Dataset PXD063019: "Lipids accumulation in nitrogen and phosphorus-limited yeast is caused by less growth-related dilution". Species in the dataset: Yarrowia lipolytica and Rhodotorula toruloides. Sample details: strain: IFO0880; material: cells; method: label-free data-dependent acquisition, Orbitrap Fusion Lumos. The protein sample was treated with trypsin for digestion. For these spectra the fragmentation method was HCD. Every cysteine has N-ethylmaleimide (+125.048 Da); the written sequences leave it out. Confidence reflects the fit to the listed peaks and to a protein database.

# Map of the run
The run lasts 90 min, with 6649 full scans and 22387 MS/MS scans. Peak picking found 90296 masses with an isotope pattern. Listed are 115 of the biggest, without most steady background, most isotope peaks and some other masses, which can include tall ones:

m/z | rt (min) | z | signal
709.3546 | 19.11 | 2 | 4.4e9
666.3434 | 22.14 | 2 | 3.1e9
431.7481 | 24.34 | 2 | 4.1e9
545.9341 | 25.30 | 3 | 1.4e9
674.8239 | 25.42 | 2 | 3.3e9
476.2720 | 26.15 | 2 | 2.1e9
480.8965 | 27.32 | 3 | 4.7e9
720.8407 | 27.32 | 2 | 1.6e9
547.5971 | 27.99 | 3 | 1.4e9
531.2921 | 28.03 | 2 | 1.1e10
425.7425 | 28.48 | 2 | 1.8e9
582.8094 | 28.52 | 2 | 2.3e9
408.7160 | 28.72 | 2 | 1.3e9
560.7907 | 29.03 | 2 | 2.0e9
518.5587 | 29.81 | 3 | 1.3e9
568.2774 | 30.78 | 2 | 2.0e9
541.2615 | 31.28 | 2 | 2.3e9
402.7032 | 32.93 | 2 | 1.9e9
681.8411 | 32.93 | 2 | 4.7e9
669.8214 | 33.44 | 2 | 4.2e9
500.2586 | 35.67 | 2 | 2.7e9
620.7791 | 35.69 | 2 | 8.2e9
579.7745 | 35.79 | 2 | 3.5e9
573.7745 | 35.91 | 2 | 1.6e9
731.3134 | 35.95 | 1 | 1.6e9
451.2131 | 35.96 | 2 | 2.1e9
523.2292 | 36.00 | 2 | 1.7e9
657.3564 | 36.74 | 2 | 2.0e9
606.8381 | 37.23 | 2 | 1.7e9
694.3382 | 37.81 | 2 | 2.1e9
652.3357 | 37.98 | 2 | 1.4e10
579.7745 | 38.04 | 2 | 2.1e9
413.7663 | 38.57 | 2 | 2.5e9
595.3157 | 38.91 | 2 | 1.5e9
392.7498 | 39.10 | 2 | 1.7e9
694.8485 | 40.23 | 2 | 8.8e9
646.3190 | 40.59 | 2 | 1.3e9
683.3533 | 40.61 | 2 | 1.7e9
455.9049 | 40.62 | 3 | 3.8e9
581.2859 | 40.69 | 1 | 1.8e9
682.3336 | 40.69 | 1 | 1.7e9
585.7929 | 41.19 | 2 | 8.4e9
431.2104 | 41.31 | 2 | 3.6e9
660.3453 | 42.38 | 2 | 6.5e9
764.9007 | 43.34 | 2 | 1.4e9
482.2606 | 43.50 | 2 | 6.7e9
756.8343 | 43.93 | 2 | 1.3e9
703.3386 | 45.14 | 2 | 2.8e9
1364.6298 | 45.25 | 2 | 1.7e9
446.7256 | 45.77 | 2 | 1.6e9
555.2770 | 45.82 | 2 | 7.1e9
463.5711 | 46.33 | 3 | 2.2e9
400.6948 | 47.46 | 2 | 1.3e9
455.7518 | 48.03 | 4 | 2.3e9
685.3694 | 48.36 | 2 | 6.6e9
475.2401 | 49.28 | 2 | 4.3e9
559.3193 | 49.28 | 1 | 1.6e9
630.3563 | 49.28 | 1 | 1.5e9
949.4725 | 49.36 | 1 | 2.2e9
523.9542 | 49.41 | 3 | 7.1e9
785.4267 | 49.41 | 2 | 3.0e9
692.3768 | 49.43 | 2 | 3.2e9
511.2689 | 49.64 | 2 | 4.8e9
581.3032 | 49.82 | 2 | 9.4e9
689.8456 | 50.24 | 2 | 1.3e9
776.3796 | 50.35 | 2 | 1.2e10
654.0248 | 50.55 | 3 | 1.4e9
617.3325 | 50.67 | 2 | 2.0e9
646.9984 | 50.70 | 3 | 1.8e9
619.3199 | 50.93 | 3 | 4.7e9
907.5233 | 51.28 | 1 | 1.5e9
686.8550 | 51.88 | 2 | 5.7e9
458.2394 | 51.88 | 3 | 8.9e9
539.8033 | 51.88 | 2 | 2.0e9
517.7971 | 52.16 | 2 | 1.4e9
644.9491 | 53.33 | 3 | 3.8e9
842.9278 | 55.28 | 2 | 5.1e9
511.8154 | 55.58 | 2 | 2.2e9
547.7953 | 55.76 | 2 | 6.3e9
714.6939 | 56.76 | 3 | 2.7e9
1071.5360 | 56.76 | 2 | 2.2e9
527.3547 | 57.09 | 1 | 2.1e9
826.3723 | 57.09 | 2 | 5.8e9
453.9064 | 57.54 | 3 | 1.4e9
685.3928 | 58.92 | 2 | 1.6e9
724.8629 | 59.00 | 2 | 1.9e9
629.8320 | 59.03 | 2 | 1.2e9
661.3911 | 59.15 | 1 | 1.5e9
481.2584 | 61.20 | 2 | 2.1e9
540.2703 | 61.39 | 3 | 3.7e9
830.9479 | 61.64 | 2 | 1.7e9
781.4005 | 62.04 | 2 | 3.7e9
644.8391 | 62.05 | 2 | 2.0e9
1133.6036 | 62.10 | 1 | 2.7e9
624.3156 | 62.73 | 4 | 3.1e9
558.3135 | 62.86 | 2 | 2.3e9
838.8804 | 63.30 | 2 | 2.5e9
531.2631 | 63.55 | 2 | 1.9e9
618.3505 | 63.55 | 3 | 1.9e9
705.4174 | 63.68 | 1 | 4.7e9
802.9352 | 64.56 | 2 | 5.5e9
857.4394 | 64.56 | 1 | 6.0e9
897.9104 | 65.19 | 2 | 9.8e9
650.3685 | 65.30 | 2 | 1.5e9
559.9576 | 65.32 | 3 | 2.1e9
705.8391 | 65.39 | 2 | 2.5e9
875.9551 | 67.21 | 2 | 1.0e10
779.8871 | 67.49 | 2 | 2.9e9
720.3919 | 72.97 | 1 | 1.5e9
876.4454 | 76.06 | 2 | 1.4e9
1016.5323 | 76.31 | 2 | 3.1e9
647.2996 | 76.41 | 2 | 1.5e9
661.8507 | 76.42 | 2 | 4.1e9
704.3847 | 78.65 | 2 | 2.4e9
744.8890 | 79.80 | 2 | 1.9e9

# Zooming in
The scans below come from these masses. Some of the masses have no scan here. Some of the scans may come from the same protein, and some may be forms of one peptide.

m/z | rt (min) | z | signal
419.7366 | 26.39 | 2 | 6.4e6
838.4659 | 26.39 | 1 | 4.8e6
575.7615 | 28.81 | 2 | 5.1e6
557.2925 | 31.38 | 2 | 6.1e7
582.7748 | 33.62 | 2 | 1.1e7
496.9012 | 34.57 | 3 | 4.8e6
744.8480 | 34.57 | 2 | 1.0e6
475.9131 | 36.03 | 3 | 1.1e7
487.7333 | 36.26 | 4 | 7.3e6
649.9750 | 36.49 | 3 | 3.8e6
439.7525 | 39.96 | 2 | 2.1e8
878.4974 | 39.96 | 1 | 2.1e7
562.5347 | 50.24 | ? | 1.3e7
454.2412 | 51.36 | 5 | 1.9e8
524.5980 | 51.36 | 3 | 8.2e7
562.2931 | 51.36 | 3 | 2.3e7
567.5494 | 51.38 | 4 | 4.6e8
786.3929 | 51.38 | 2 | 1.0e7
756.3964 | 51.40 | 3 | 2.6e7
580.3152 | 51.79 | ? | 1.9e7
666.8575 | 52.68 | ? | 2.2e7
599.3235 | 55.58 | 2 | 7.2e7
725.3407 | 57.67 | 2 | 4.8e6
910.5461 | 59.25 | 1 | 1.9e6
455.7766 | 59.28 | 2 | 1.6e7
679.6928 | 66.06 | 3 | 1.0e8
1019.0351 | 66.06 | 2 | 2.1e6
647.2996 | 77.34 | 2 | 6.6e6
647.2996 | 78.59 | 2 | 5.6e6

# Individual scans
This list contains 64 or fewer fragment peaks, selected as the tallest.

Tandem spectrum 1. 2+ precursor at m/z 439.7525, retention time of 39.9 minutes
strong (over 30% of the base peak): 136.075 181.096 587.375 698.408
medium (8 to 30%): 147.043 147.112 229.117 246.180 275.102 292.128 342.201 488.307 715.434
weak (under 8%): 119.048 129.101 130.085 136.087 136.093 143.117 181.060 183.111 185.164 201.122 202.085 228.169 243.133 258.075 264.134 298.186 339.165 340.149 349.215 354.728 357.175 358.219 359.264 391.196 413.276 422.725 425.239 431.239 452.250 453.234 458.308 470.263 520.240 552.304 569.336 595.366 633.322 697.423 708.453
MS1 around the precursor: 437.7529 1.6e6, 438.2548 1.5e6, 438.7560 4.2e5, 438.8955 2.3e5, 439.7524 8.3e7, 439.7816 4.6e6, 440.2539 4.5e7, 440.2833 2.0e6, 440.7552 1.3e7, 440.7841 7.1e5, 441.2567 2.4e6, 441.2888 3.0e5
Putative IDs: {"YQVEIVK": "99%"}
Source protein: Vacuolar protein 8 (RHTO0S_33e00584g, A0A061BIJ2)
Explained peaks: 129.101 y1-H2O; 130.085 y1-NH3; 136.075 immonium Y; 147.112 y1; 201.122 int VE-CO; 228.169 y2-H2O; 229.117 int VE; 243.133 int EI; 246.180 y2; 264.134 a2; 275.102 b2-NH3; 292.128 b2; 339.165 int QVE-H2O; 342.201 int VEI; 349.215 y6-H2O²⁺; 357.175 int QVE; 358.219 y6²⁺; 359.264 y3; 391.196 b3; 431.239 precursor-NH3²⁺; 470.263 int QVEI; 488.307 y4; 520.240 b4; 587.375 y5; 633.322 b5; 697.423 y6-H2O; 698.408 y6-NH3; 715.434 y6

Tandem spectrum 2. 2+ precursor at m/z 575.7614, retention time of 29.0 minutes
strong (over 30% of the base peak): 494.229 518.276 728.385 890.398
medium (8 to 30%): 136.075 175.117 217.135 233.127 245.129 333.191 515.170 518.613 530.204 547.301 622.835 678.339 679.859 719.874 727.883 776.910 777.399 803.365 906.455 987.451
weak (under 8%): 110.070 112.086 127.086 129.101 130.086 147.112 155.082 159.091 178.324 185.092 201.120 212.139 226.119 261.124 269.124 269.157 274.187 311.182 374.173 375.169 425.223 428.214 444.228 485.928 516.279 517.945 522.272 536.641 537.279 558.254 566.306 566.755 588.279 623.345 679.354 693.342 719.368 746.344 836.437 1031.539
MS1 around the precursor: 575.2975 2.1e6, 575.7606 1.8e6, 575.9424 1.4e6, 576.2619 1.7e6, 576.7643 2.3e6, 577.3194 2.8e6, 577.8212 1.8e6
Putative IDs: {"YPSGSAYSYR": "99%"}
Source protein: a variant or close relative of Isocitrate dehydrogenase [NAD] subunit 1, mitochondrial (Rt10032_c07g3058, A0A511KF91)
Explained peaks: 112.086 immonium R-NH3; 136.075 immonium Y; 175.117 y1; 233.127 a2; 261.124 b2; 494.229 y9²⁺; 566.755 precursor-H2O²⁺; 588.279 y4; 746.344 y6; 803.365 y7; 890.398 y8; 987.451 y9

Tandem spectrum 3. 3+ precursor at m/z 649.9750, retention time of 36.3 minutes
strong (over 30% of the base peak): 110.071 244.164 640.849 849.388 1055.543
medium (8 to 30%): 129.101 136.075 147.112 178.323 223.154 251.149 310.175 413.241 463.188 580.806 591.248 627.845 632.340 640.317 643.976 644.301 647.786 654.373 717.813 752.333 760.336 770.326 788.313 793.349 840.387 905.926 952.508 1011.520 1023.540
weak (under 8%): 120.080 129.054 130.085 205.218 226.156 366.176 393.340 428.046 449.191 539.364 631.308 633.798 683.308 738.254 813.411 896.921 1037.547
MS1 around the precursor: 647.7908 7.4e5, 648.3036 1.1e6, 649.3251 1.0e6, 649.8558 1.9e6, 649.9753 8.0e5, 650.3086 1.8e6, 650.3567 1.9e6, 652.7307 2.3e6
Putative IDs: {"HLGCDHHANAIASSVYK": "99%"}
Source protein: a variant or close relative of Isocitrate dehydrogenase [NAD] subunit 1, mitochondrial (Rt10032_c07g3058, A0A511KF91)
Explained peaks: 110.071 immonium H; 129.101 y1-H2O; 130.085 y1-NH3; 136.075 immonium Y; 147.112 y1; 223.154 a2; 251.149 b2; 310.175 y2; 463.188 b7²⁺; 580.806 y11²⁺; 591.248 b10²⁺; 643.976 precursor-H2O³⁺; 644.301 precursor-NH3³⁺; 647.786 b11²⁺; 683.308 b12²⁺; 717.813 b13-H2O²⁺; 788.313 b6; 840.387 y15-H2O²⁺; 849.388 y15²⁺; 896.921 y16-H2O²⁺; 905.926 y16²⁺; 952.508 y9; 1023.540 y10

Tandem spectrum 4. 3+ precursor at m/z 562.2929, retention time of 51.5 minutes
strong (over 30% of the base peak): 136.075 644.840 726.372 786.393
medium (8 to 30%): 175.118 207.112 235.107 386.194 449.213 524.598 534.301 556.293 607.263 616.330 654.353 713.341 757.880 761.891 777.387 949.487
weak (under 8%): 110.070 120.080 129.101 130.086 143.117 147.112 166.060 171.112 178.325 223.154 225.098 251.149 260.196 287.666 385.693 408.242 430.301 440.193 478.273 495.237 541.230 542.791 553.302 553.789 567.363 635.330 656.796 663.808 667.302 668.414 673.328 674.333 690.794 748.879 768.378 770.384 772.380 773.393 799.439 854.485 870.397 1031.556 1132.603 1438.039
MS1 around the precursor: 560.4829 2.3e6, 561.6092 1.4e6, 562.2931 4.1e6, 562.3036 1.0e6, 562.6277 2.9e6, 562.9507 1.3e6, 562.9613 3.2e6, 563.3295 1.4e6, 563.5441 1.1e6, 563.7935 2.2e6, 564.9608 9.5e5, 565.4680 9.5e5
Putative IDs: {"LGGTSHTTDFTHAVIK": "99%"}
Source protein: Isocitrate dehydrogenase [NAD] subunit 1, mitochondrial (Rt10032_c07g3058, A0A511KF91)
Explained peaks: 110.070 immonium H; 120.080 immonium F; 129.101 y1-H2O; 130.086 y1-NH3; 143.117 a2; 147.112 y1; 171.112 b2; 260.196 y2; 408.242 y7²⁺; 430.301 y4; 524.598 y15³⁺; 556.293 precursor-H2O³⁺; 567.363 y5; 635.330 y11²⁺; 663.808 b13²⁺; 668.414 y6; 713.341 b14²⁺; 748.879 y14-H2O²⁺; 757.880 y14²⁺; 777.387 y15-H2O²⁺; 786.393 y15²⁺; 870.397 b9; 1031.556 y9; 1132.603 y10

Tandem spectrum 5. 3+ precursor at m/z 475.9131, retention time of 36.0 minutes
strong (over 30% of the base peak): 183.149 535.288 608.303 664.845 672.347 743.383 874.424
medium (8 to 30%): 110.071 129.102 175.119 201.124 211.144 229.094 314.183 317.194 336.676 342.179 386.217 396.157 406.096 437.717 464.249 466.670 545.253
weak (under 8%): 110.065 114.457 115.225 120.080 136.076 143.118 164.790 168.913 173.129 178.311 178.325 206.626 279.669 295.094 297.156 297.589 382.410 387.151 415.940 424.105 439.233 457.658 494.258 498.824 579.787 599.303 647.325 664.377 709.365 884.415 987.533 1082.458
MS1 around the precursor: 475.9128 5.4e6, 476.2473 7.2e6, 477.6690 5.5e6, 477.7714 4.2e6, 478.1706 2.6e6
Putative IDs: {"PIGGNIMAHASTTR": "99%"}
Source protein: DNA repair protein RAD51 homolog (RHTO0S_03e10022g, A0A061AUW7)
Explained peaks: 110.071 immonium H; 175.119 y1; 183.149 a2; 211.144 b2; 229.094 int GGN; 336.676 y6²⁺; 342.179 int IGGN; 437.717 y8²⁺; 439.233 b5; 464.249 y4; 494.258 y9²⁺; 535.288 y5; 579.787 y11²⁺; 599.303 y12-H2O²⁺; 608.303 y12²⁺; 664.845 y13²⁺; 672.347 y6; 743.383 y7; 874.424 y8

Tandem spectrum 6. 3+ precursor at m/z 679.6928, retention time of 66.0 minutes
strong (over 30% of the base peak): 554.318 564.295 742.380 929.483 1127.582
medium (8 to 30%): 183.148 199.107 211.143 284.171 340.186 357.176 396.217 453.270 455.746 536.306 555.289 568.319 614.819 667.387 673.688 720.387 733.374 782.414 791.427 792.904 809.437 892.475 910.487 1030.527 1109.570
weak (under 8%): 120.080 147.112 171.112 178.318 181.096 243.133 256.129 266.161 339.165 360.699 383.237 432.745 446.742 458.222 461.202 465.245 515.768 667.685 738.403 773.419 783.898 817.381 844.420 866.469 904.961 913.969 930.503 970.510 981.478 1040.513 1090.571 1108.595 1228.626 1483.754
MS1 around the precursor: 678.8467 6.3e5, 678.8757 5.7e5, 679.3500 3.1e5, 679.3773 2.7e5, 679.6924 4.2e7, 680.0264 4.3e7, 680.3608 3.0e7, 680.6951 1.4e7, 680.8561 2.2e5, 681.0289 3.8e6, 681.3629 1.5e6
Putative IDs: {"PLELTPSATPTFDVNAVHK": "99%"}
Source protein: Pre-mRNA polyadenylation factor Fip1 domain-containing protein (FGENESH: predicted gene_1.552, A0A0K3CC11)
Explained peaks: 120.080 immonium F; 147.112 y1; 171.112 int AV; 181.096 int TP-H2O; 183.148 a2; 199.107 int TP; 211.143 b2; 243.133 int LE; 256.129 int PSA; 266.161 y2-H2O; 284.171 y2; 340.186 b3; 357.176 int TPSA; 383.237 y3; 453.270 b4; 461.202 int PTFD; 465.245 y8²⁺; 515.768 y9²⁺; 536.306 b5-H2O; 554.318 b5; 555.289 y10-H2O²⁺; 564.295 y10²⁺; 568.319 y5; 614.819 y11²⁺; 667.387 y6; 673.688 precursor-H2O³⁺; 720.387 b7-H2O; 733.374 y14-H2O²⁺; 738.403 b7; 742.380 y14²⁺; 782.414 y7; 783.898 y15-H2O²⁺; 791.427 b8-H2O; 792.904 y15²⁺; 809.437 b8; 892.475 b9-H2O; 904.961 y17-H2O²⁺; 910.487 b9; 913.969 y17²⁺; 929.483 y8; 970.510 y18²⁺; 1030.527 y9; 1090.571 b11-H2O; 1108.595 b11; 1109.570 y10-H2O; 1127.582 y10; 1228.626 y11; 1483.754 y14

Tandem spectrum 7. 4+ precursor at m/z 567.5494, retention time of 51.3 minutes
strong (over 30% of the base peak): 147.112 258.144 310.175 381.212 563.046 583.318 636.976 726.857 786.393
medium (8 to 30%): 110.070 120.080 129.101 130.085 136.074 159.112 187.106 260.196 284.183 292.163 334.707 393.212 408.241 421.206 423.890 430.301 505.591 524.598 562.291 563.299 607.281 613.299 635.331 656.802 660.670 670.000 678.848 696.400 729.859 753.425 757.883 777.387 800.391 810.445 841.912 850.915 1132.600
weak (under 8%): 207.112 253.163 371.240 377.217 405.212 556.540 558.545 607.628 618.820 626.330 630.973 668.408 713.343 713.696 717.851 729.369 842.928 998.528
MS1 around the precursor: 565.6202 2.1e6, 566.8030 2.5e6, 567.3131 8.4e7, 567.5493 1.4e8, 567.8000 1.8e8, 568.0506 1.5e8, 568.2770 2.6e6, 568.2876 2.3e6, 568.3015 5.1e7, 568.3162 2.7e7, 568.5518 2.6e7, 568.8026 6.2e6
Compared with scan 4, the neutral mass is about 582.31 Da heavier. The two peak together, so the shorter may have broken off the longer in the ion source. The peaks in common include scan 4's y4, y6, y7²⁺, y10, y11²⁺, y14²⁺, y15²⁺ and y15³⁺. Moved by the same mass: scan 4's b2 to 753.425 (b7 here).
Putative IDs: {"IRTPDLGGTSHTTDFTHAVIK": "99%"}
Source protein: Isocitrate dehydrogenase [NAD] subunit 1, mitochondrial (Rt10032_c07g3058, A0A511KF91)
Explained peaks: 110.070 immonium H; 120.080 immonium F; 129.101 y1-H2O; 130.085 y1-NH3; 147.112 y1; 253.163 b2-NH3; 260.196 y2; 284.183 y5²⁺; 292.163 b5²⁺; 334.707 y6²⁺; 371.240 b3; 377.217 b7²⁺; 408.241 y7²⁺; 423.890 y11³⁺; 430.301 y4; 505.591 y14³⁺; 524.598 y15³⁺; 562.291 y16³⁺; 563.046 precursor-H2O⁴⁺; 563.299 precursor-H2O⁴⁺ isotope; 583.318 b5; 613.299 b17³⁺; 618.820 b12²⁺; 626.330 y11-H2O²⁺; 635.331 y11²⁺; 636.976 b18³⁺; 668.408 y6; 670.000 b19³⁺; 678.848 y12²⁺; 696.400 b6; 717.851 b14-H2O²⁺; 726.857 b14²⁺; 729.369 y13²⁺; 753.425 b7; 757.883 y14²⁺; 777.387 y15-H2O²⁺; 786.393 y15²⁺; 800.391 b15²⁺; 810.445 b8; 841.912 b16-H2O²⁺; 842.928 y16²⁺; 850.915 b16²⁺; 998.528 b10; 1132.600 y10

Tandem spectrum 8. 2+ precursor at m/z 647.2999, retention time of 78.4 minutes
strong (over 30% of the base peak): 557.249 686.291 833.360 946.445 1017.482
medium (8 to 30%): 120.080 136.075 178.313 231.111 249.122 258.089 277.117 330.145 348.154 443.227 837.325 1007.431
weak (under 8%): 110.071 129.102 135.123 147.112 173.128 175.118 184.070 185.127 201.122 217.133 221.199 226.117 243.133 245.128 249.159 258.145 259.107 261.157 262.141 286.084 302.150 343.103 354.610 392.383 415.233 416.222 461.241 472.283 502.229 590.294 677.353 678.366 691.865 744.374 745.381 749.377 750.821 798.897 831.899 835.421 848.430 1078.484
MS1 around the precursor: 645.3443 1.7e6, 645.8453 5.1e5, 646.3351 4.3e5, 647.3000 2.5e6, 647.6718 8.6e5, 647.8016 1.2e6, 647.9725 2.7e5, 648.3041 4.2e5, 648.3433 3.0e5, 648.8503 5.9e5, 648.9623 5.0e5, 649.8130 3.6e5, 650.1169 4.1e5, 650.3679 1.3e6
Putative IDs: {"EFALFEPGCR": "99%"}
Source protein: Isocitrate dehydrogenase [NAD] subunit 1, mitochondrial (Rt10032_c07g3058, A0A511KF91)
Explained peaks: 120.080 immonium F; 175.118 y1; 185.127 int AL; 249.122 a2; 258.089 int GC-CO; 259.107 b2-H2O; 277.117 b2; 286.084 int GC; 330.145 b3-H2O; 348.154 b3; 443.227 b4-H2O; 461.241 b4; 557.249 y4; 590.294 b5-H2O; 686.291 y5; 833.360 y6; 946.445 y7; 1017.482 y8

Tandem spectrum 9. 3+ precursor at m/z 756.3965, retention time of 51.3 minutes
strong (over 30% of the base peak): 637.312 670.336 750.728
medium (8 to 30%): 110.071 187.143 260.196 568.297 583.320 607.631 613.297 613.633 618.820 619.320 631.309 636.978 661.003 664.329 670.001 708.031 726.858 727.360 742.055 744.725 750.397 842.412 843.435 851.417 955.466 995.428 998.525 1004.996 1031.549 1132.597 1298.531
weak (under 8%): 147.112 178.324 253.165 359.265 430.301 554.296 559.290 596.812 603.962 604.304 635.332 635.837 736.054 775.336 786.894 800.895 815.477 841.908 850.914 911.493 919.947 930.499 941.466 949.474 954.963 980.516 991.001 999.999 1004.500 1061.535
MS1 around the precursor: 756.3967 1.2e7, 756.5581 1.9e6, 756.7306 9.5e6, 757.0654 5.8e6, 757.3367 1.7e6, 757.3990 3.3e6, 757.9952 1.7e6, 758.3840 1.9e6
The same neutral mass as scan 7, at another charge and at about the same time. Shared peaks include that scan's b12²⁺, b14²⁺, b16²⁺, y1, y2, y4, y10 and y11²⁺.
Putative IDs: {"IRTPDLGGTSHTTDFTHAVIK": "99%"}
Source protein: Isocitrate dehydrogenase [NAD] subunit 1, mitochondrial (Rt10032_c07g3058, A0A511KF91)
Explained peaks: 110.071 immonium H; 147.112 y1; 253.165 b2-NH3; 260.196 y2; 359.265 y3; 430.301 y4; 559.290 b11-H2O²⁺; 568.297 b11²⁺; 583.320 b5; 618.820 b12²⁺; 619.320 b12²⁺ isotope; 635.332 y11²⁺; 635.837 y11²⁺ isotope; 670.336 y12-NH3²⁺; 726.858 b14²⁺; 727.360 b14²⁺ isotope; 750.397 precursor-H2O³⁺; 750.728 precursor-NH3³⁺; 815.477 y7; 841.908 b16-H2O²⁺; 842.412 b16-H2O²⁺ isotope; 850.914 b16²⁺; 851.417 b16²⁺ isotope; 911.493 b9; 930.499 y8; 954.963 b18²⁺; 980.516 b10-H2O; 998.525 b10; 1004.500 b19²⁺; 1031.549 y9; 1132.597 y10

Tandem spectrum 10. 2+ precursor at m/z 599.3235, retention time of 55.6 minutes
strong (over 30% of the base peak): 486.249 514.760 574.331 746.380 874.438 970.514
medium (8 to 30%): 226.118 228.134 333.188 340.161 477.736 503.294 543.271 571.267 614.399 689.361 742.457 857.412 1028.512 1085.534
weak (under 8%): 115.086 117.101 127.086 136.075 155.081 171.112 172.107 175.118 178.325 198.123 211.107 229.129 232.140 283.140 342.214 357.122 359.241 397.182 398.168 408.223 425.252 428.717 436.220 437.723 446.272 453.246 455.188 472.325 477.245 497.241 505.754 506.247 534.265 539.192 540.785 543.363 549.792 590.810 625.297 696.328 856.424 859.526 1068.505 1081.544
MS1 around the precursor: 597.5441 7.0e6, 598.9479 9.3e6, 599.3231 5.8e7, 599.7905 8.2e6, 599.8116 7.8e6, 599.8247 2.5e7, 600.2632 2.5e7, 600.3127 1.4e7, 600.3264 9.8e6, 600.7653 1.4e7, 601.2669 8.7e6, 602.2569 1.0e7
Putative IDs: {"VQCQAALALR": "99%"}
Source protein: Vacuolar protein 8 (RHTO0S_33e00584g, A0A061BIJ2)
Explained peaks: 175.118 y1; 211.107 b2-NH3; 228.134 b2; 342.214 y3-NH3; 359.241 y3; 472.325 y4; 477.245 y8-NH3²⁺; 543.363 y5; 549.792 y9²⁺; 590.810 precursor-NH3²⁺; 614.399 y6; 742.457 y7; 970.514 y8; 1081.544 y9-NH3

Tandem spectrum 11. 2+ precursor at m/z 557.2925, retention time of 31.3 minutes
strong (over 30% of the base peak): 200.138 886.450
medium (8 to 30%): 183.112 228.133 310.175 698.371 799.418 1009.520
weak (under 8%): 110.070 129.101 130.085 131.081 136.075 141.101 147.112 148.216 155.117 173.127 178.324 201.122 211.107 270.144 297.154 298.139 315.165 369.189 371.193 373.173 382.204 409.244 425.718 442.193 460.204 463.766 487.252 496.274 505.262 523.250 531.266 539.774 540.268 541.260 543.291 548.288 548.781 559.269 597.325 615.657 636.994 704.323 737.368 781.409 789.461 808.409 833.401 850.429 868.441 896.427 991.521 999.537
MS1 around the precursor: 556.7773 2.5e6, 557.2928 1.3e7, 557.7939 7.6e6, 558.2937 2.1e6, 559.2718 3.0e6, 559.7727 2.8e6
Putative IDs: {"NLSTTTSVYK": "99%"}
Source protein: DDB1- and CUL4-associated factor 13 (FGENESH: predicted gene_6.358, A0A0K3CGC4)
Explained peaks: 129.101 y1-H2O; 130.085 y1-NH3; 136.075 immonium Y; 147.112 y1; 173.127 int LS-CO; 183.112 int LS-H2O; 200.138 a2; 201.122 int LS; 211.107 b2-NH3; 228.133 b2; 297.154 b3-H2O; 298.139 b3-NH3; 310.175 y2; 315.165 b3; 409.244 y3; 496.274 y4; 548.288 precursor-H2O²⁺; 548.781 precursor-NH3²⁺; 597.325 y5; 698.371 y6; 781.409 y7-H2O; 799.418 y7; 868.441 y8-H2O; 886.450 y8; 999.537 y9

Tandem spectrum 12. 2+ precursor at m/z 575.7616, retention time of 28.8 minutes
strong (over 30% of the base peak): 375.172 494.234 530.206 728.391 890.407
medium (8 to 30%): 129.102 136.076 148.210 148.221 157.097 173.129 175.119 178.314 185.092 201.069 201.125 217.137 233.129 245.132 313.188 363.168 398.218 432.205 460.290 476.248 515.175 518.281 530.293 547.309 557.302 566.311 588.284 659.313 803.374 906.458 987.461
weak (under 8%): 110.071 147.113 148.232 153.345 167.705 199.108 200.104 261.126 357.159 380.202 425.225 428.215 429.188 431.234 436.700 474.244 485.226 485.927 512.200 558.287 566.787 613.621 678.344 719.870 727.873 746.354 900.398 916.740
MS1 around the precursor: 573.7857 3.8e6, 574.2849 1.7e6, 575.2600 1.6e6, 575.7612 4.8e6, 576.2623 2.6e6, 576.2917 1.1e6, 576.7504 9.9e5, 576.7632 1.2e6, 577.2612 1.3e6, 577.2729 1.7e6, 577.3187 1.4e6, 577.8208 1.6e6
The same precursor as scan 2 and at about the same time. Shared peaks include scan 2's b2, y1, y4, y6, y7, y8, y9 and y9²⁺.
Putative IDs: {"YPSGSAYSYR": "99%"}
Source protein: a variant or close relative of Isocitrate dehydrogenase [NAD] subunit 1, mitochondrial (Rt10032_c07g3058, A0A511KF91)
Explained peaks: 136.076 immonium Y; 175.119 y1; 233.129 a2; 261.126 b2; 436.700 y8-H2O²⁺; 485.226 y9-H2O²⁺; 494.234 y9²⁺; 588.284 y4; 659.313 y5; 746.354 y6; 803.374 y7; 890.407 y8; 987.461 y9

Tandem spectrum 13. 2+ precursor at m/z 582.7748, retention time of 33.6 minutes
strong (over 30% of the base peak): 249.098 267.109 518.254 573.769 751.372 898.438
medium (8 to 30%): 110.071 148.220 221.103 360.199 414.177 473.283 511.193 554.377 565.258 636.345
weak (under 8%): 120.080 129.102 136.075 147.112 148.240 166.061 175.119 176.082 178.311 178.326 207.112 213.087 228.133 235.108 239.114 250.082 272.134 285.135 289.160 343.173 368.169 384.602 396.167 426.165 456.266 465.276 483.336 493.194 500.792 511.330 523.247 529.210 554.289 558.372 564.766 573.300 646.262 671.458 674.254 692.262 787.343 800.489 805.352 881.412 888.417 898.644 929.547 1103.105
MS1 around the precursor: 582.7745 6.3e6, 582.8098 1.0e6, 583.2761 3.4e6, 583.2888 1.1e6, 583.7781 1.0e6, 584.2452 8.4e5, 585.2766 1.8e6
Putative IDs: {"EHFDYIANR": "99%"}
Source protein: Serine/threonine-protein kinase (FGENESH: predicted gene_2.244, A0A0K3C6A6)
Explained peaks: 110.071 immonium H; 120.080 immonium F; 136.075 immonium Y; 175.119 y1; 239.114 a2; 249.098 b2-H2O; 267.109 b2; 272.134 y2-NH3; 285.135 int HF; 289.160 y2; 343.173 y3-NH3; 360.199 y3; 396.167 b3-H2O; 414.177 b3; 426.165 int FDY; 473.283 y4; 511.193 b4-H2O; 518.254 y8²⁺; 573.769 precursor-H2O²⁺; 636.345 y5; 674.254 b5-H2O; 692.262 b5; 751.372 y6; 787.343 b6-H2O; 805.352 b6; 881.412 y7-NH3; 898.438 y7

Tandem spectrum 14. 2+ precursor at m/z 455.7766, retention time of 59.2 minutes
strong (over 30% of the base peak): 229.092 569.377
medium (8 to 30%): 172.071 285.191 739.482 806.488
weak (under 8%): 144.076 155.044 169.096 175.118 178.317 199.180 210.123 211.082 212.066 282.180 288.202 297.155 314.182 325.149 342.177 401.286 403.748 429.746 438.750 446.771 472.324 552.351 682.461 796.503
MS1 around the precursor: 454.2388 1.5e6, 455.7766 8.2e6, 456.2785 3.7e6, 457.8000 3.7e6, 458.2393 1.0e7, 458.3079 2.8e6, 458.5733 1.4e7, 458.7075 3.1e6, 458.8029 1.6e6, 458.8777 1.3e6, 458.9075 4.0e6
Putative IDs: {"NGGLPALLR": "99%"}
Source protein: Vacuolar protein 8 (RHTO0S_33e00584g, A0A061BIJ2)
Explained peaks: 144.076 a2; 155.044 b2-NH3; 169.096 int PA; 172.071 b2; 175.118 y1; 211.082 b3-H2O; 212.066 b3-NH3; 229.092 b3; 282.180 int LPA; 285.191 y5²⁺; 288.202 y2; 314.182 a4; 325.149 b4-NH3; 342.177 b4; 401.286 y3; 446.771 precursor-H2O²⁺; 472.324 y4; 552.351 y5-NH3; 569.377 y5; 682.461 y6; 739.482 y7; 796.503 y8

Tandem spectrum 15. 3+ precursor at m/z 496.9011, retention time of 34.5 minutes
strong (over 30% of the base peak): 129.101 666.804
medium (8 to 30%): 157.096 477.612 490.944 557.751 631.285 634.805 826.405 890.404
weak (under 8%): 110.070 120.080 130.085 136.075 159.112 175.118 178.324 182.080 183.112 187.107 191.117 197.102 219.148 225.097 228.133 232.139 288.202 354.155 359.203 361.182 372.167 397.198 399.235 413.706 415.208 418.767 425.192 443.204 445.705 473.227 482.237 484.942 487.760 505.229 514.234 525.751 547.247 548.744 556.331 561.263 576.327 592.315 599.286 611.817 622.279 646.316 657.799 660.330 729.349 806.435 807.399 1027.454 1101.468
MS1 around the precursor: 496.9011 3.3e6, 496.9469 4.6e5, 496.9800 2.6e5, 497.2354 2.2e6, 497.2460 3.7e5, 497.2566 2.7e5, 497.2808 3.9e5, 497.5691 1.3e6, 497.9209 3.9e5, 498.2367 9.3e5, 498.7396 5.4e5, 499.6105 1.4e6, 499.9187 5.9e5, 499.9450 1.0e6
Putative IDs: {"GVAFSHPM[Oxidation]VGEEGR": "99%"}
Source protein: DDB1- and CUL4-associated factor 13 (FGENESH: predicted gene_6.358, A0A0K3CGC4)
Explained peaks: 110.070 immonium H; 120.080 immonium F; 129.101 a2; 157.096 b2; 175.118 y1; 197.102 int SH-CO; 225.097 int SH; 228.133 b3; 232.139 y2; 354.155 int FSH-H2O; 361.182 y3; 372.167 int FSH; 413.706 y8-CH4SO²⁺; 443.204 int AFSH; 445.705 y8²⁺; 482.237 y9-CH4SO²⁺; 505.229 y9-H2O²⁺; 514.234 y9²⁺; 525.751 y10-CH4SO²⁺; 547.247 y5; 548.744 y10-H2O²⁺; 557.751 y10²⁺; 599.286 y11-CH4SO²⁺; 622.279 y11-H2O²⁺; 631.285 y11²⁺; 634.805 y12-CH4SO²⁺; 646.316 y6; 657.799 b13²⁺; 666.804 y12²⁺; 729.349 y7-CH4SO; 826.405 y8-CH4SO; 890.404 y8; 1027.454 y9

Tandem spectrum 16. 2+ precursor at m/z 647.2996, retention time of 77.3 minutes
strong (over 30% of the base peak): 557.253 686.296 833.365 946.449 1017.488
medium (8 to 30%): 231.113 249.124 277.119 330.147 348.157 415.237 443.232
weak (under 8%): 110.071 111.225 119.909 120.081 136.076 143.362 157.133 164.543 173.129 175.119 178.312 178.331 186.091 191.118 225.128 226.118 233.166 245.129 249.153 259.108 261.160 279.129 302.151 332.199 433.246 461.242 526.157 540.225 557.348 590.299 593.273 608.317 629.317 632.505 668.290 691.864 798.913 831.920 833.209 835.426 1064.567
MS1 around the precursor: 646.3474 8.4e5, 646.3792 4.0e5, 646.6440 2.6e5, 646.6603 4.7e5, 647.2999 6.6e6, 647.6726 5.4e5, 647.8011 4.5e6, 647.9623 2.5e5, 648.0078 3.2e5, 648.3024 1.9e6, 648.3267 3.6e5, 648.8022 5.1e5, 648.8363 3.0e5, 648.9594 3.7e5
Same precursor as scan 8. Shared peaks include that scan's b3, b4, y1, y4, y5, y6, y7 and y8.
Putative IDs: {"EFALFEPGCR": "99%"}
Source protein: Isocitrate dehydrogenase [NAD] subunit 1, mitochondrial (Rt10032_c07g3058, A0A511KF91)
Explained peaks: 120.081 immonium F; 175.119 y1; 233.166 int LF-CO; 249.124 a2; 259.108 b2-H2O; 261.160 int LF; 277.119 b2; 330.147 b3-H2O; 332.199 int FAL; 348.157 b3; 433.246 a4; 443.232 b4-H2O; 461.242 b4; 540.225 y4-NH3; 557.253 y4; 590.299 b5-H2O; 608.317 b5; 668.290 y5-H2O; 686.296 y5; 833.365 y6; 946.449 y7; 1017.488 y8

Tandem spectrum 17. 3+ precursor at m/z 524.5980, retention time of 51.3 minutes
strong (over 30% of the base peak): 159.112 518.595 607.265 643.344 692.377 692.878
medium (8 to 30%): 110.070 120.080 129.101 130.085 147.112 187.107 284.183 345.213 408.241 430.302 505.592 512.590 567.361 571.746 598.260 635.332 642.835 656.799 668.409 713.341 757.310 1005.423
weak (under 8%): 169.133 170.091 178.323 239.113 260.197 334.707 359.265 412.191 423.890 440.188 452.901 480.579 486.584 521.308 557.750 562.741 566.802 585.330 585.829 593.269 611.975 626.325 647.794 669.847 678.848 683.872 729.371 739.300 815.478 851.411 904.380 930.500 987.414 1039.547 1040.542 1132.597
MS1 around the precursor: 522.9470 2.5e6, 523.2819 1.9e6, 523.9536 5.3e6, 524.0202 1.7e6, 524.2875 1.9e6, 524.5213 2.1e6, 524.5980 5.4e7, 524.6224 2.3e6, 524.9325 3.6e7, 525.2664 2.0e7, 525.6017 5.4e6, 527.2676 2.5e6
Compared with scan 4, the neutral mass is about 113.08 Da lighter. The two peak together, so the shorter may have broken off the longer in the ion source. Shared peaks include scan 4's y1, y2, y4, y5, y6, y7²⁺, y10 and y11²⁺. Moved by the same mass, divided by the ion's charge: that scan's b9 to 757.310 (b8 here), b13²⁺ to 607.265 (b12²⁺ here), b14²⁺ to 656.799 (b13²⁺ here).
Putative IDs: {"GGTSHTTDFTHAVIK": "99%"}
Source protein: Isocitrate dehydrogenase [NAD] subunit 1, mitochondrial (Rt10032_c07g3058, A0A511KF91)
Explained peaks: 110.070 immonium H; 120.080 immonium F; 129.101 y1-H2O; 130.085 y1-NH3; 147.112 y1; 239.113 int HT; 260.197 y2; 284.183 y5²⁺; 334.707 y6²⁺; 359.265 y3; 408.241 y7²⁺; 412.191 a5; 430.302 y4; 440.188 b5; 452.901 y12³⁺; 486.584 y13³⁺; 505.592 y14³⁺; 518.595 precursor-H2O³⁺; 562.741 b11-H2O²⁺; 566.802 y10²⁺; 567.361 y5; 571.746 b11²⁺; 598.260 b12-H2O²⁺; 607.265 b12²⁺; 626.325 y11-H2O²⁺; 635.332 y11²⁺; 647.794 b13-H2O²⁺; 656.799 b13²⁺; 668.409 y6; 669.847 y12-H2O²⁺; 678.848 y12²⁺; 713.341 b14²⁺; 729.371 y13²⁺; 739.300 b8-H2O; 757.310 b8; 815.478 y7; 904.380 b9; 930.500 y8; 987.414 b10-H2O; 1005.423 b10; 1132.597 y10

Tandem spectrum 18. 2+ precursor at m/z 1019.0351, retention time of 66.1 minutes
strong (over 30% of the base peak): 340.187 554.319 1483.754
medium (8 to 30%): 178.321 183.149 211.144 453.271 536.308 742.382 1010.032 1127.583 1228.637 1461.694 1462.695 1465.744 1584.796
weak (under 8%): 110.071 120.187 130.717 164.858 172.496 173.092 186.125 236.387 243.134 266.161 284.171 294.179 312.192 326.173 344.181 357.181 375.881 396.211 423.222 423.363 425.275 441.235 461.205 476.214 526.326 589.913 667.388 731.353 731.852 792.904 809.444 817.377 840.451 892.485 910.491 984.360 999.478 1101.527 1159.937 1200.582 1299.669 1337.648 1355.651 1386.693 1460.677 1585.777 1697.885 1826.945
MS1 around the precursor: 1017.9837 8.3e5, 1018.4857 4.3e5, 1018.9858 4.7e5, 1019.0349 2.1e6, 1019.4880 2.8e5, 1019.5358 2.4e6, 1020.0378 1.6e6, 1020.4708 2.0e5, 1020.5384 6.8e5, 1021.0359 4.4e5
Same neutral mass as scan 6, at another charge and at about the same time. Recurring here: scan 6's b9, y2, y6, y10, y11, y14, y14²⁺ and y15²⁺.
Putative IDs: {"PLELTPSATPTFDVNAVHK": "99%"}
Source protein: Pre-mRNA polyadenylation factor Fip1 domain-containing protein (FGENESH: predicted gene_1.552, A0A0K3CC11)
Explained peaks: 110.071 immonium H; 173.092 int AT; 183.149 a2; 211.144 b2; 243.134 int LE; 266.161 y2-H2O; 284.171 y2; 312.192 a3; 326.173 int ELT-H2O; 340.187 b3; 344.181 int ELT; 425.275 a4; 441.235 int ELTP; 453.271 b4; 461.205 int PTFD; 476.214 int FDVN; 526.326 a5; 536.308 b5-H2O; 554.319 b5; 667.388 y6; 742.382 y14²⁺; 792.904 y15²⁺; 809.444 b8; 840.451 y16-H2O²⁺; 892.485 b9-H2O; 910.491 b9; 1010.032 precursor-H2O²⁺; 1127.583 y10; 1228.637 y11; 1299.669 y12; 1386.693 y13; 1465.744 y14-H2O; 1483.754 y14; 1584.796 y15; 1697.885 y16; 1826.945 y17

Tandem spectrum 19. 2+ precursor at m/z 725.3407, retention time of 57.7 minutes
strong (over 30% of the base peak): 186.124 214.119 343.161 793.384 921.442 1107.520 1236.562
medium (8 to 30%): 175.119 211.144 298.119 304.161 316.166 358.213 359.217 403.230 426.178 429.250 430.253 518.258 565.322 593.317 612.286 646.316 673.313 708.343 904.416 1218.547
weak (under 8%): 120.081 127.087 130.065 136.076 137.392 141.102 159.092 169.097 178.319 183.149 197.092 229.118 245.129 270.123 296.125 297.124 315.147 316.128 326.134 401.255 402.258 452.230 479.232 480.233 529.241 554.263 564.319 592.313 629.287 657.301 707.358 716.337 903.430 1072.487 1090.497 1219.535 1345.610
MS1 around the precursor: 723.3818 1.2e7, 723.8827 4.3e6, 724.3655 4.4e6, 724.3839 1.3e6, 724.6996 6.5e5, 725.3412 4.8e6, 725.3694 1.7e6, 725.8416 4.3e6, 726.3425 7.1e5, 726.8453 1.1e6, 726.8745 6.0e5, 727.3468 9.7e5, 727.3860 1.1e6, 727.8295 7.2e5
Putative IDs: {"NVEWQFQDVER": "99%"}
Source protein: Serine/threonine-protein kinase (FGENESH: predicted gene_2.244, A0A0K3C6A6)
Explained peaks: 120.081 immonium F; 159.092 immonium W; 175.119 y1; 186.124 a2; 197.092 b2-NH3; 214.119 b2; 229.118 int VE; 298.119 int EW-H2O; 304.161 y2; 315.147 y5-NH3²⁺; 316.128 int EW; 326.134 b3-NH3; 343.161 b3; 403.230 y3; 518.258 y4; 529.241 b4; 554.263 y8²⁺; 629.287 y5-NH3; 646.316 y5; 657.301 b5; 716.337 precursor-H2O²⁺; 793.384 y6; 903.430 y7-H2O; 904.416 y7-NH3; 921.442 y7; 1090.497 y8-NH3; 1107.520 y8; 1218.547 y9-H2O; 1219.535 y9-NH3; 1236.562 y9

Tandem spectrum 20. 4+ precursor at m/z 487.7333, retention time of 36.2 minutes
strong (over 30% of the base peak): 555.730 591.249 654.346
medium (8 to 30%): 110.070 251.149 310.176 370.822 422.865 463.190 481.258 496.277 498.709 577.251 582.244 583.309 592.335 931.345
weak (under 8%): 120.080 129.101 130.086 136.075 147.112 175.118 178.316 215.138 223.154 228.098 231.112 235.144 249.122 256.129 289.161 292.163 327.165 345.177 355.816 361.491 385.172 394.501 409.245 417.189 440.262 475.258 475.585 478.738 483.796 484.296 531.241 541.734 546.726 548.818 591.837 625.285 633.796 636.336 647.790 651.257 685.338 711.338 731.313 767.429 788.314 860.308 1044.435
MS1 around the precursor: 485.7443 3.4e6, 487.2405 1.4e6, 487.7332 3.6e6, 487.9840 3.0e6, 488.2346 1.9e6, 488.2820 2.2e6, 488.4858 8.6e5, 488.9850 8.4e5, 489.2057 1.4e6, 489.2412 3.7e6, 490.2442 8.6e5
Same neutral mass as scan 3, at another charge and at about the same time. Shared peaks include scan 3's b2, b6, b7²⁺, b10²⁺, b11²⁺, y1 and y2.
Putative IDs: {"HLGCDHHANAIASSVYK": "99%"}
Source protein: a variant or close relative of Isocitrate dehydrogenase [NAD] subunit 1, mitochondrial (Rt10032_c07g3058, A0A511KF91)
Explained peaks: 110.070 immonium H; 129.101 y1-H2O; 130.086 y1-NH3; 136.075 immonium Y; 147.112 y1; 223.154 a2; 251.149 b2; 292.163 y2-H2O; 310.176 y2; 345.177 int ASSV; 370.822 b9³⁺; 394.501 b10³⁺; 409.245 y3; 463.190 b7²⁺; 496.277 y4; 498.709 b8²⁺; 546.726 b9-H2O²⁺; 555.730 b9²⁺; 582.244 b10-H2O²⁺; 583.309 y5; 591.249 b10²⁺; 636.336 y6-H2O; 647.790 b11²⁺; 651.257 b5; 654.346 y6; 767.429 y7; 788.314 b6

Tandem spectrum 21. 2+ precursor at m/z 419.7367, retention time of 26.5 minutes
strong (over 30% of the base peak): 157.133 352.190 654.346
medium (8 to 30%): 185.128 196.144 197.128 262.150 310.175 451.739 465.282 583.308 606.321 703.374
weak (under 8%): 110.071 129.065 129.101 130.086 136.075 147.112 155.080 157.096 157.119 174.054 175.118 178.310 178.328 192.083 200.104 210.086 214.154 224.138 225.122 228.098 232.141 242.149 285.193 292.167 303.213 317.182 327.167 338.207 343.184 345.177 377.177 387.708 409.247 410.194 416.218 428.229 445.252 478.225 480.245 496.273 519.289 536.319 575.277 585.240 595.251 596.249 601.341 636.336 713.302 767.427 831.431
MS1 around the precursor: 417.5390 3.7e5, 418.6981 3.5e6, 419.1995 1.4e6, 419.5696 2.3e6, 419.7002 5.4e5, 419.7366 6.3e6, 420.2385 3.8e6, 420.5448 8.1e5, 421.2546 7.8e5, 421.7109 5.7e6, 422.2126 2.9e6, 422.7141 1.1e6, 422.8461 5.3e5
Relative to scan 20, the neutral mass is about 1109.45 Da lighter. The peaks in common include scan 20's y1, y2, y3, y4, y5, y6 and y7.
Putative IDs: {"AIASSVYK": "99%"}
Source protein: Isocitrate dehydrogenase [NAD] subunit 1, mitochondrial (Rt10032_c07g3058, A0A511KF91)
Explained peaks: 129.101 y1-H2O; 130.086 y1-NH3; 136.075 immonium Y; 147.112 y1; 157.133 a2; 185.128 b2; 292.167 y2-H2O; 310.175 y2; 345.177 int ASSV; 409.247 y3; 496.273 y4; 583.308 y5; 636.336 y6-H2O; 654.346 y6; 767.427 y7

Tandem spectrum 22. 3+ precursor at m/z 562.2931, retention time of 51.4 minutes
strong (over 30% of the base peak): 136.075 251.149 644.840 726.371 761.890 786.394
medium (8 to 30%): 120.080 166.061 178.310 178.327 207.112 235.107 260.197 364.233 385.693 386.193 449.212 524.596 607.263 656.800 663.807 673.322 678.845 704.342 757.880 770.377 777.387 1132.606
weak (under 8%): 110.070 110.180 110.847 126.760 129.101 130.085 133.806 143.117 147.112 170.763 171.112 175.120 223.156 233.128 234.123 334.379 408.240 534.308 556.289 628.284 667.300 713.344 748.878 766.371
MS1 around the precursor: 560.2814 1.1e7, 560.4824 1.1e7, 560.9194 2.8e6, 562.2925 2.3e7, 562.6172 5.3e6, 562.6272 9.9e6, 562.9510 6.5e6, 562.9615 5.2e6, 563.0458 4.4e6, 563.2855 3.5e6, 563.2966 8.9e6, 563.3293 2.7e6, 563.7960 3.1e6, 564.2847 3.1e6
Same precursor as scan 4 and at about the same time. The peaks in common include that scan's b14²⁺, y1, y2, y7²⁺, y10, y14²⁺, y15²⁺ and y15³⁺.
Putative IDs: {"LGGTSHTTDFTHAVIK": "99%"}
Source protein: Isocitrate dehydrogenase [NAD] subunit 1, mitochondrial (Rt10032_c07g3058, A0A511KF91)
Explained peaks: 110.070 immonium H; 120.080 immonium F; 129.101 y1-H2O; 130.085 y1-NH3; 143.117 a2; 147.112 y1; 171.112 b2; 260.197 y2; 408.240 y7²⁺; 524.596 y15³⁺; 556.289 precursor-H2O³⁺; 628.284 b12²⁺; 663.807 b13²⁺; 678.845 y12²⁺; 704.342 b14-H2O²⁺; 713.344 b14²⁺; 748.878 y14-H2O²⁺; 757.880 y14²⁺; 777.387 y15-H2O²⁺; 786.394 y15²⁺; 1132.606 y10

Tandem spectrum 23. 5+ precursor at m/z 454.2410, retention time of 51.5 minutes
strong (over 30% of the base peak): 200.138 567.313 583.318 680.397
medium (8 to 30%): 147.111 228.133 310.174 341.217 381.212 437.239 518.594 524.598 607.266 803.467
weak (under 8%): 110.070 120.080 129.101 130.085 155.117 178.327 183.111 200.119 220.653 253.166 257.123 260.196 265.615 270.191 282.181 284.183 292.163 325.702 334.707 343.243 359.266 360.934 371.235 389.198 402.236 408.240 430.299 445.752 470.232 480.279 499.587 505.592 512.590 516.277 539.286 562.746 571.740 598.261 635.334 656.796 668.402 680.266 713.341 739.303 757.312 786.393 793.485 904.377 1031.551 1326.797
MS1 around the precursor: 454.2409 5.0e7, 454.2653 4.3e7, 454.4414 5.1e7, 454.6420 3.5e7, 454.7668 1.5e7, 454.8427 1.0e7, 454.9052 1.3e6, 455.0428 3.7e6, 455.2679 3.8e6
Same neutral mass as scan 7, at another charge and at about the same time. The peaks in common include that scan's y5²⁺, y6, y6²⁺, y7²⁺, y11²⁺, y14³⁺, y15²⁺ and y15³⁺.
Putative IDs: {"IRTPDLGGTSHTTDFTHAVIK": "99%"}
Source protein: Isocitrate dehydrogenase [NAD] subunit 1, mitochondrial (Rt10032_c07g3058, A0A511KF91)
Explained peaks: 110.070 immonium H; 120.080 immonium F; 129.101 y1-H2O; 130.085 y1-NH3; 147.111 y1; 228.133 int LGG; 253.166 b2-NH3; 260.196 y2; 270.191 b2; 284.183 y5²⁺; 292.163 b5²⁺; 325.702 y6-H2O²⁺; 334.707 y6²⁺; 343.243 a3; 359.266 y3; 371.235 b3; 408.240 y7²⁺; 430.299 y4; 470.232 int RTPD; 505.592 y14³⁺; 516.277 y9²⁺; 524.598 y15³⁺; 583.318 b5; 635.334 y11²⁺; 668.402 y6; 786.393 y15²⁺; 1031.551 y9

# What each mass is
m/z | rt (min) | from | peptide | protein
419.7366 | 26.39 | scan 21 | AIASSVYK | Isocitrate dehydrogenase [NAD] subunit 1, mitochondrial (A0A511KF91)
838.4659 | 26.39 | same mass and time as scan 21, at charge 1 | AIASSVYK | Isocitrate dehydrogenase [NAD] subunit 1, mitochondrial (A0A511KF91)
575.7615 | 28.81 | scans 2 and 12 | YPSGSAYSYR | a variant or close relative of Isocitrate dehydrogenase [NAD] subunit 1, mitochondrial (A0A511KF91)
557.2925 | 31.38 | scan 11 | NLSTTTSVYK | DDB1- and CUL4-associated factor 13 (A0A0K3CGC4)
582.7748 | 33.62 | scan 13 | EHFDYIANR | Serine/threonine-protein kinase (A0A0K3C6A6)
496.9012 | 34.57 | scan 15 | GVAFSHPM[Oxidation]VGEEGR | DDB1- and CUL4-associated factor 13 (A0A0K3CGC4)
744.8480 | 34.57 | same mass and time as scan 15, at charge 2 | GVAFSHPM[Oxidation]VGEEGR | DDB1- and CUL4-associated factor 13 (A0A0K3CGC4)
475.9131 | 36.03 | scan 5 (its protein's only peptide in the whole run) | PIGGNIMAHASTTR | DNA repair protein RAD51 homolog (A0A061AUW7) (rests on one peptide)
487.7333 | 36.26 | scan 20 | HLGCDHHANAIASSVYK | a variant or close relative of Isocitrate dehydrogenase [NAD] subunit 1, mitochondrial (A0A511KF91)
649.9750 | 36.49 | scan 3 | HLGCDHHANAIASSVYK | a variant or close relative of Isocitrate dehydrogenase [NAD] subunit 1, mitochondrial (A0A511KF91)
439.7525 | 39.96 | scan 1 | YQVEIVK | Vacuolar protein 8 (A0A061BIJ2)
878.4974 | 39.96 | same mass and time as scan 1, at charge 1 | YQVEIVK | Vacuolar protein 8 (A0A061BIJ2)
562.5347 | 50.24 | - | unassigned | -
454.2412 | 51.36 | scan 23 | IRTPDLGGTSHTTDFTHAVIK | Isocitrate dehydrogenase [NAD] subunit 1, mitochondrial (A0A511KF91)
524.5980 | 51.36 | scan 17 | GGTSHTTDFTHAVIK | Isocitrate dehydrogenase [NAD] subunit 1, mitochondrial (A0A511KF91)
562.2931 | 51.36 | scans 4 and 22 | LGGTSHTTDFTHAVIK | Isocitrate dehydrogenase [NAD] subunit 1, mitochondrial (A0A511KF91)
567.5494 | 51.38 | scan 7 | IRTPDLGGTSHTTDFTHAVIK | Isocitrate dehydrogenase [NAD] subunit 1, mitochondrial (A0A511KF91)
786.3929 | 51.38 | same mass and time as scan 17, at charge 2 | GGTSHTTDFTHAVIK | Isocitrate dehydrogenase [NAD] subunit 1, mitochondrial (A0A511KF91)
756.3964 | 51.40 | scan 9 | IRTPDLGGTSHTTDFTHAVIK | Isocitrate dehydrogenase [NAD] subunit 1, mitochondrial (A0A511KF91)
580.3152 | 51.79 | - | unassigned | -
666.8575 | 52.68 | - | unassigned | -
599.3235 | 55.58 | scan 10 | VQCQAALALR | Vacuolar protein 8 (A0A061BIJ2)
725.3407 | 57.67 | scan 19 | NVEWQFQDVER | Serine/threonine-protein kinase (A0A0K3C6A6)
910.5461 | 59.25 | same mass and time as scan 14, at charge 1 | NGGLPALLR | Vacuolar protein 8 (A0A061BIJ2)
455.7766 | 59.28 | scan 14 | NGGLPALLR | Vacuolar protein 8 (A0A061BIJ2)
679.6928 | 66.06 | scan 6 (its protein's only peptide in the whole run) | PLELTPSATPTFDVNAVHK | Pre-mRNA polyadenylation factor Fip1 domain-containing protein (A0A0K3CC11) (rests on one peptide)
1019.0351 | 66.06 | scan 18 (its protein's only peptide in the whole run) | PLELTPSATPTFDVNAVHK | Pre-mRNA polyadenylation factor Fip1 domain-containing protein (A0A0K3CC11) (rests on one peptide)
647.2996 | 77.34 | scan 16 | EFALFEPGCR | Isocitrate dehydrogenase [NAD] subunit 1, mitochondrial (A0A511KF91)
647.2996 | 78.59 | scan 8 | EFALFEPGCR | Isocitrate dehydrogenase [NAD] subunit 1, mitochondrial (A0A511KF91)

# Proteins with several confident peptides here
- Scans 1, 10 and 14: 3 peptides of Vacuolar protein 8 (RHTO0S_33e00584g, A0A061BIJ2). These scans cover residues 268-277 and 285-300 of its 560 residues.
- Scans 2, 3, 4, 7, 8, 9, 12, 16, 17, 20, 21, 22 and 23: 7 peptides of Isocitrate dehydrogenase [NAD] subunit 1, mitochondrial (Rt10032_c07g3058, A0A511KF91) or of its close relatives.
- Scans 11 and 15: 2 peptides of DDB1- and CUL4-associated factor 13 (FGENESH: predicted gene_6.358, A0A0K3CGC4). These scans cover residues 132-145 and 353-362 of its 532 residues.
- Scans 13 and 19: 2 peptides of Serine/threonine-protein kinase (FGENESH: predicted gene_2.244, A0A0K3C6A6). These scans cover residues 743-751 and 791-801 of its 927 residues.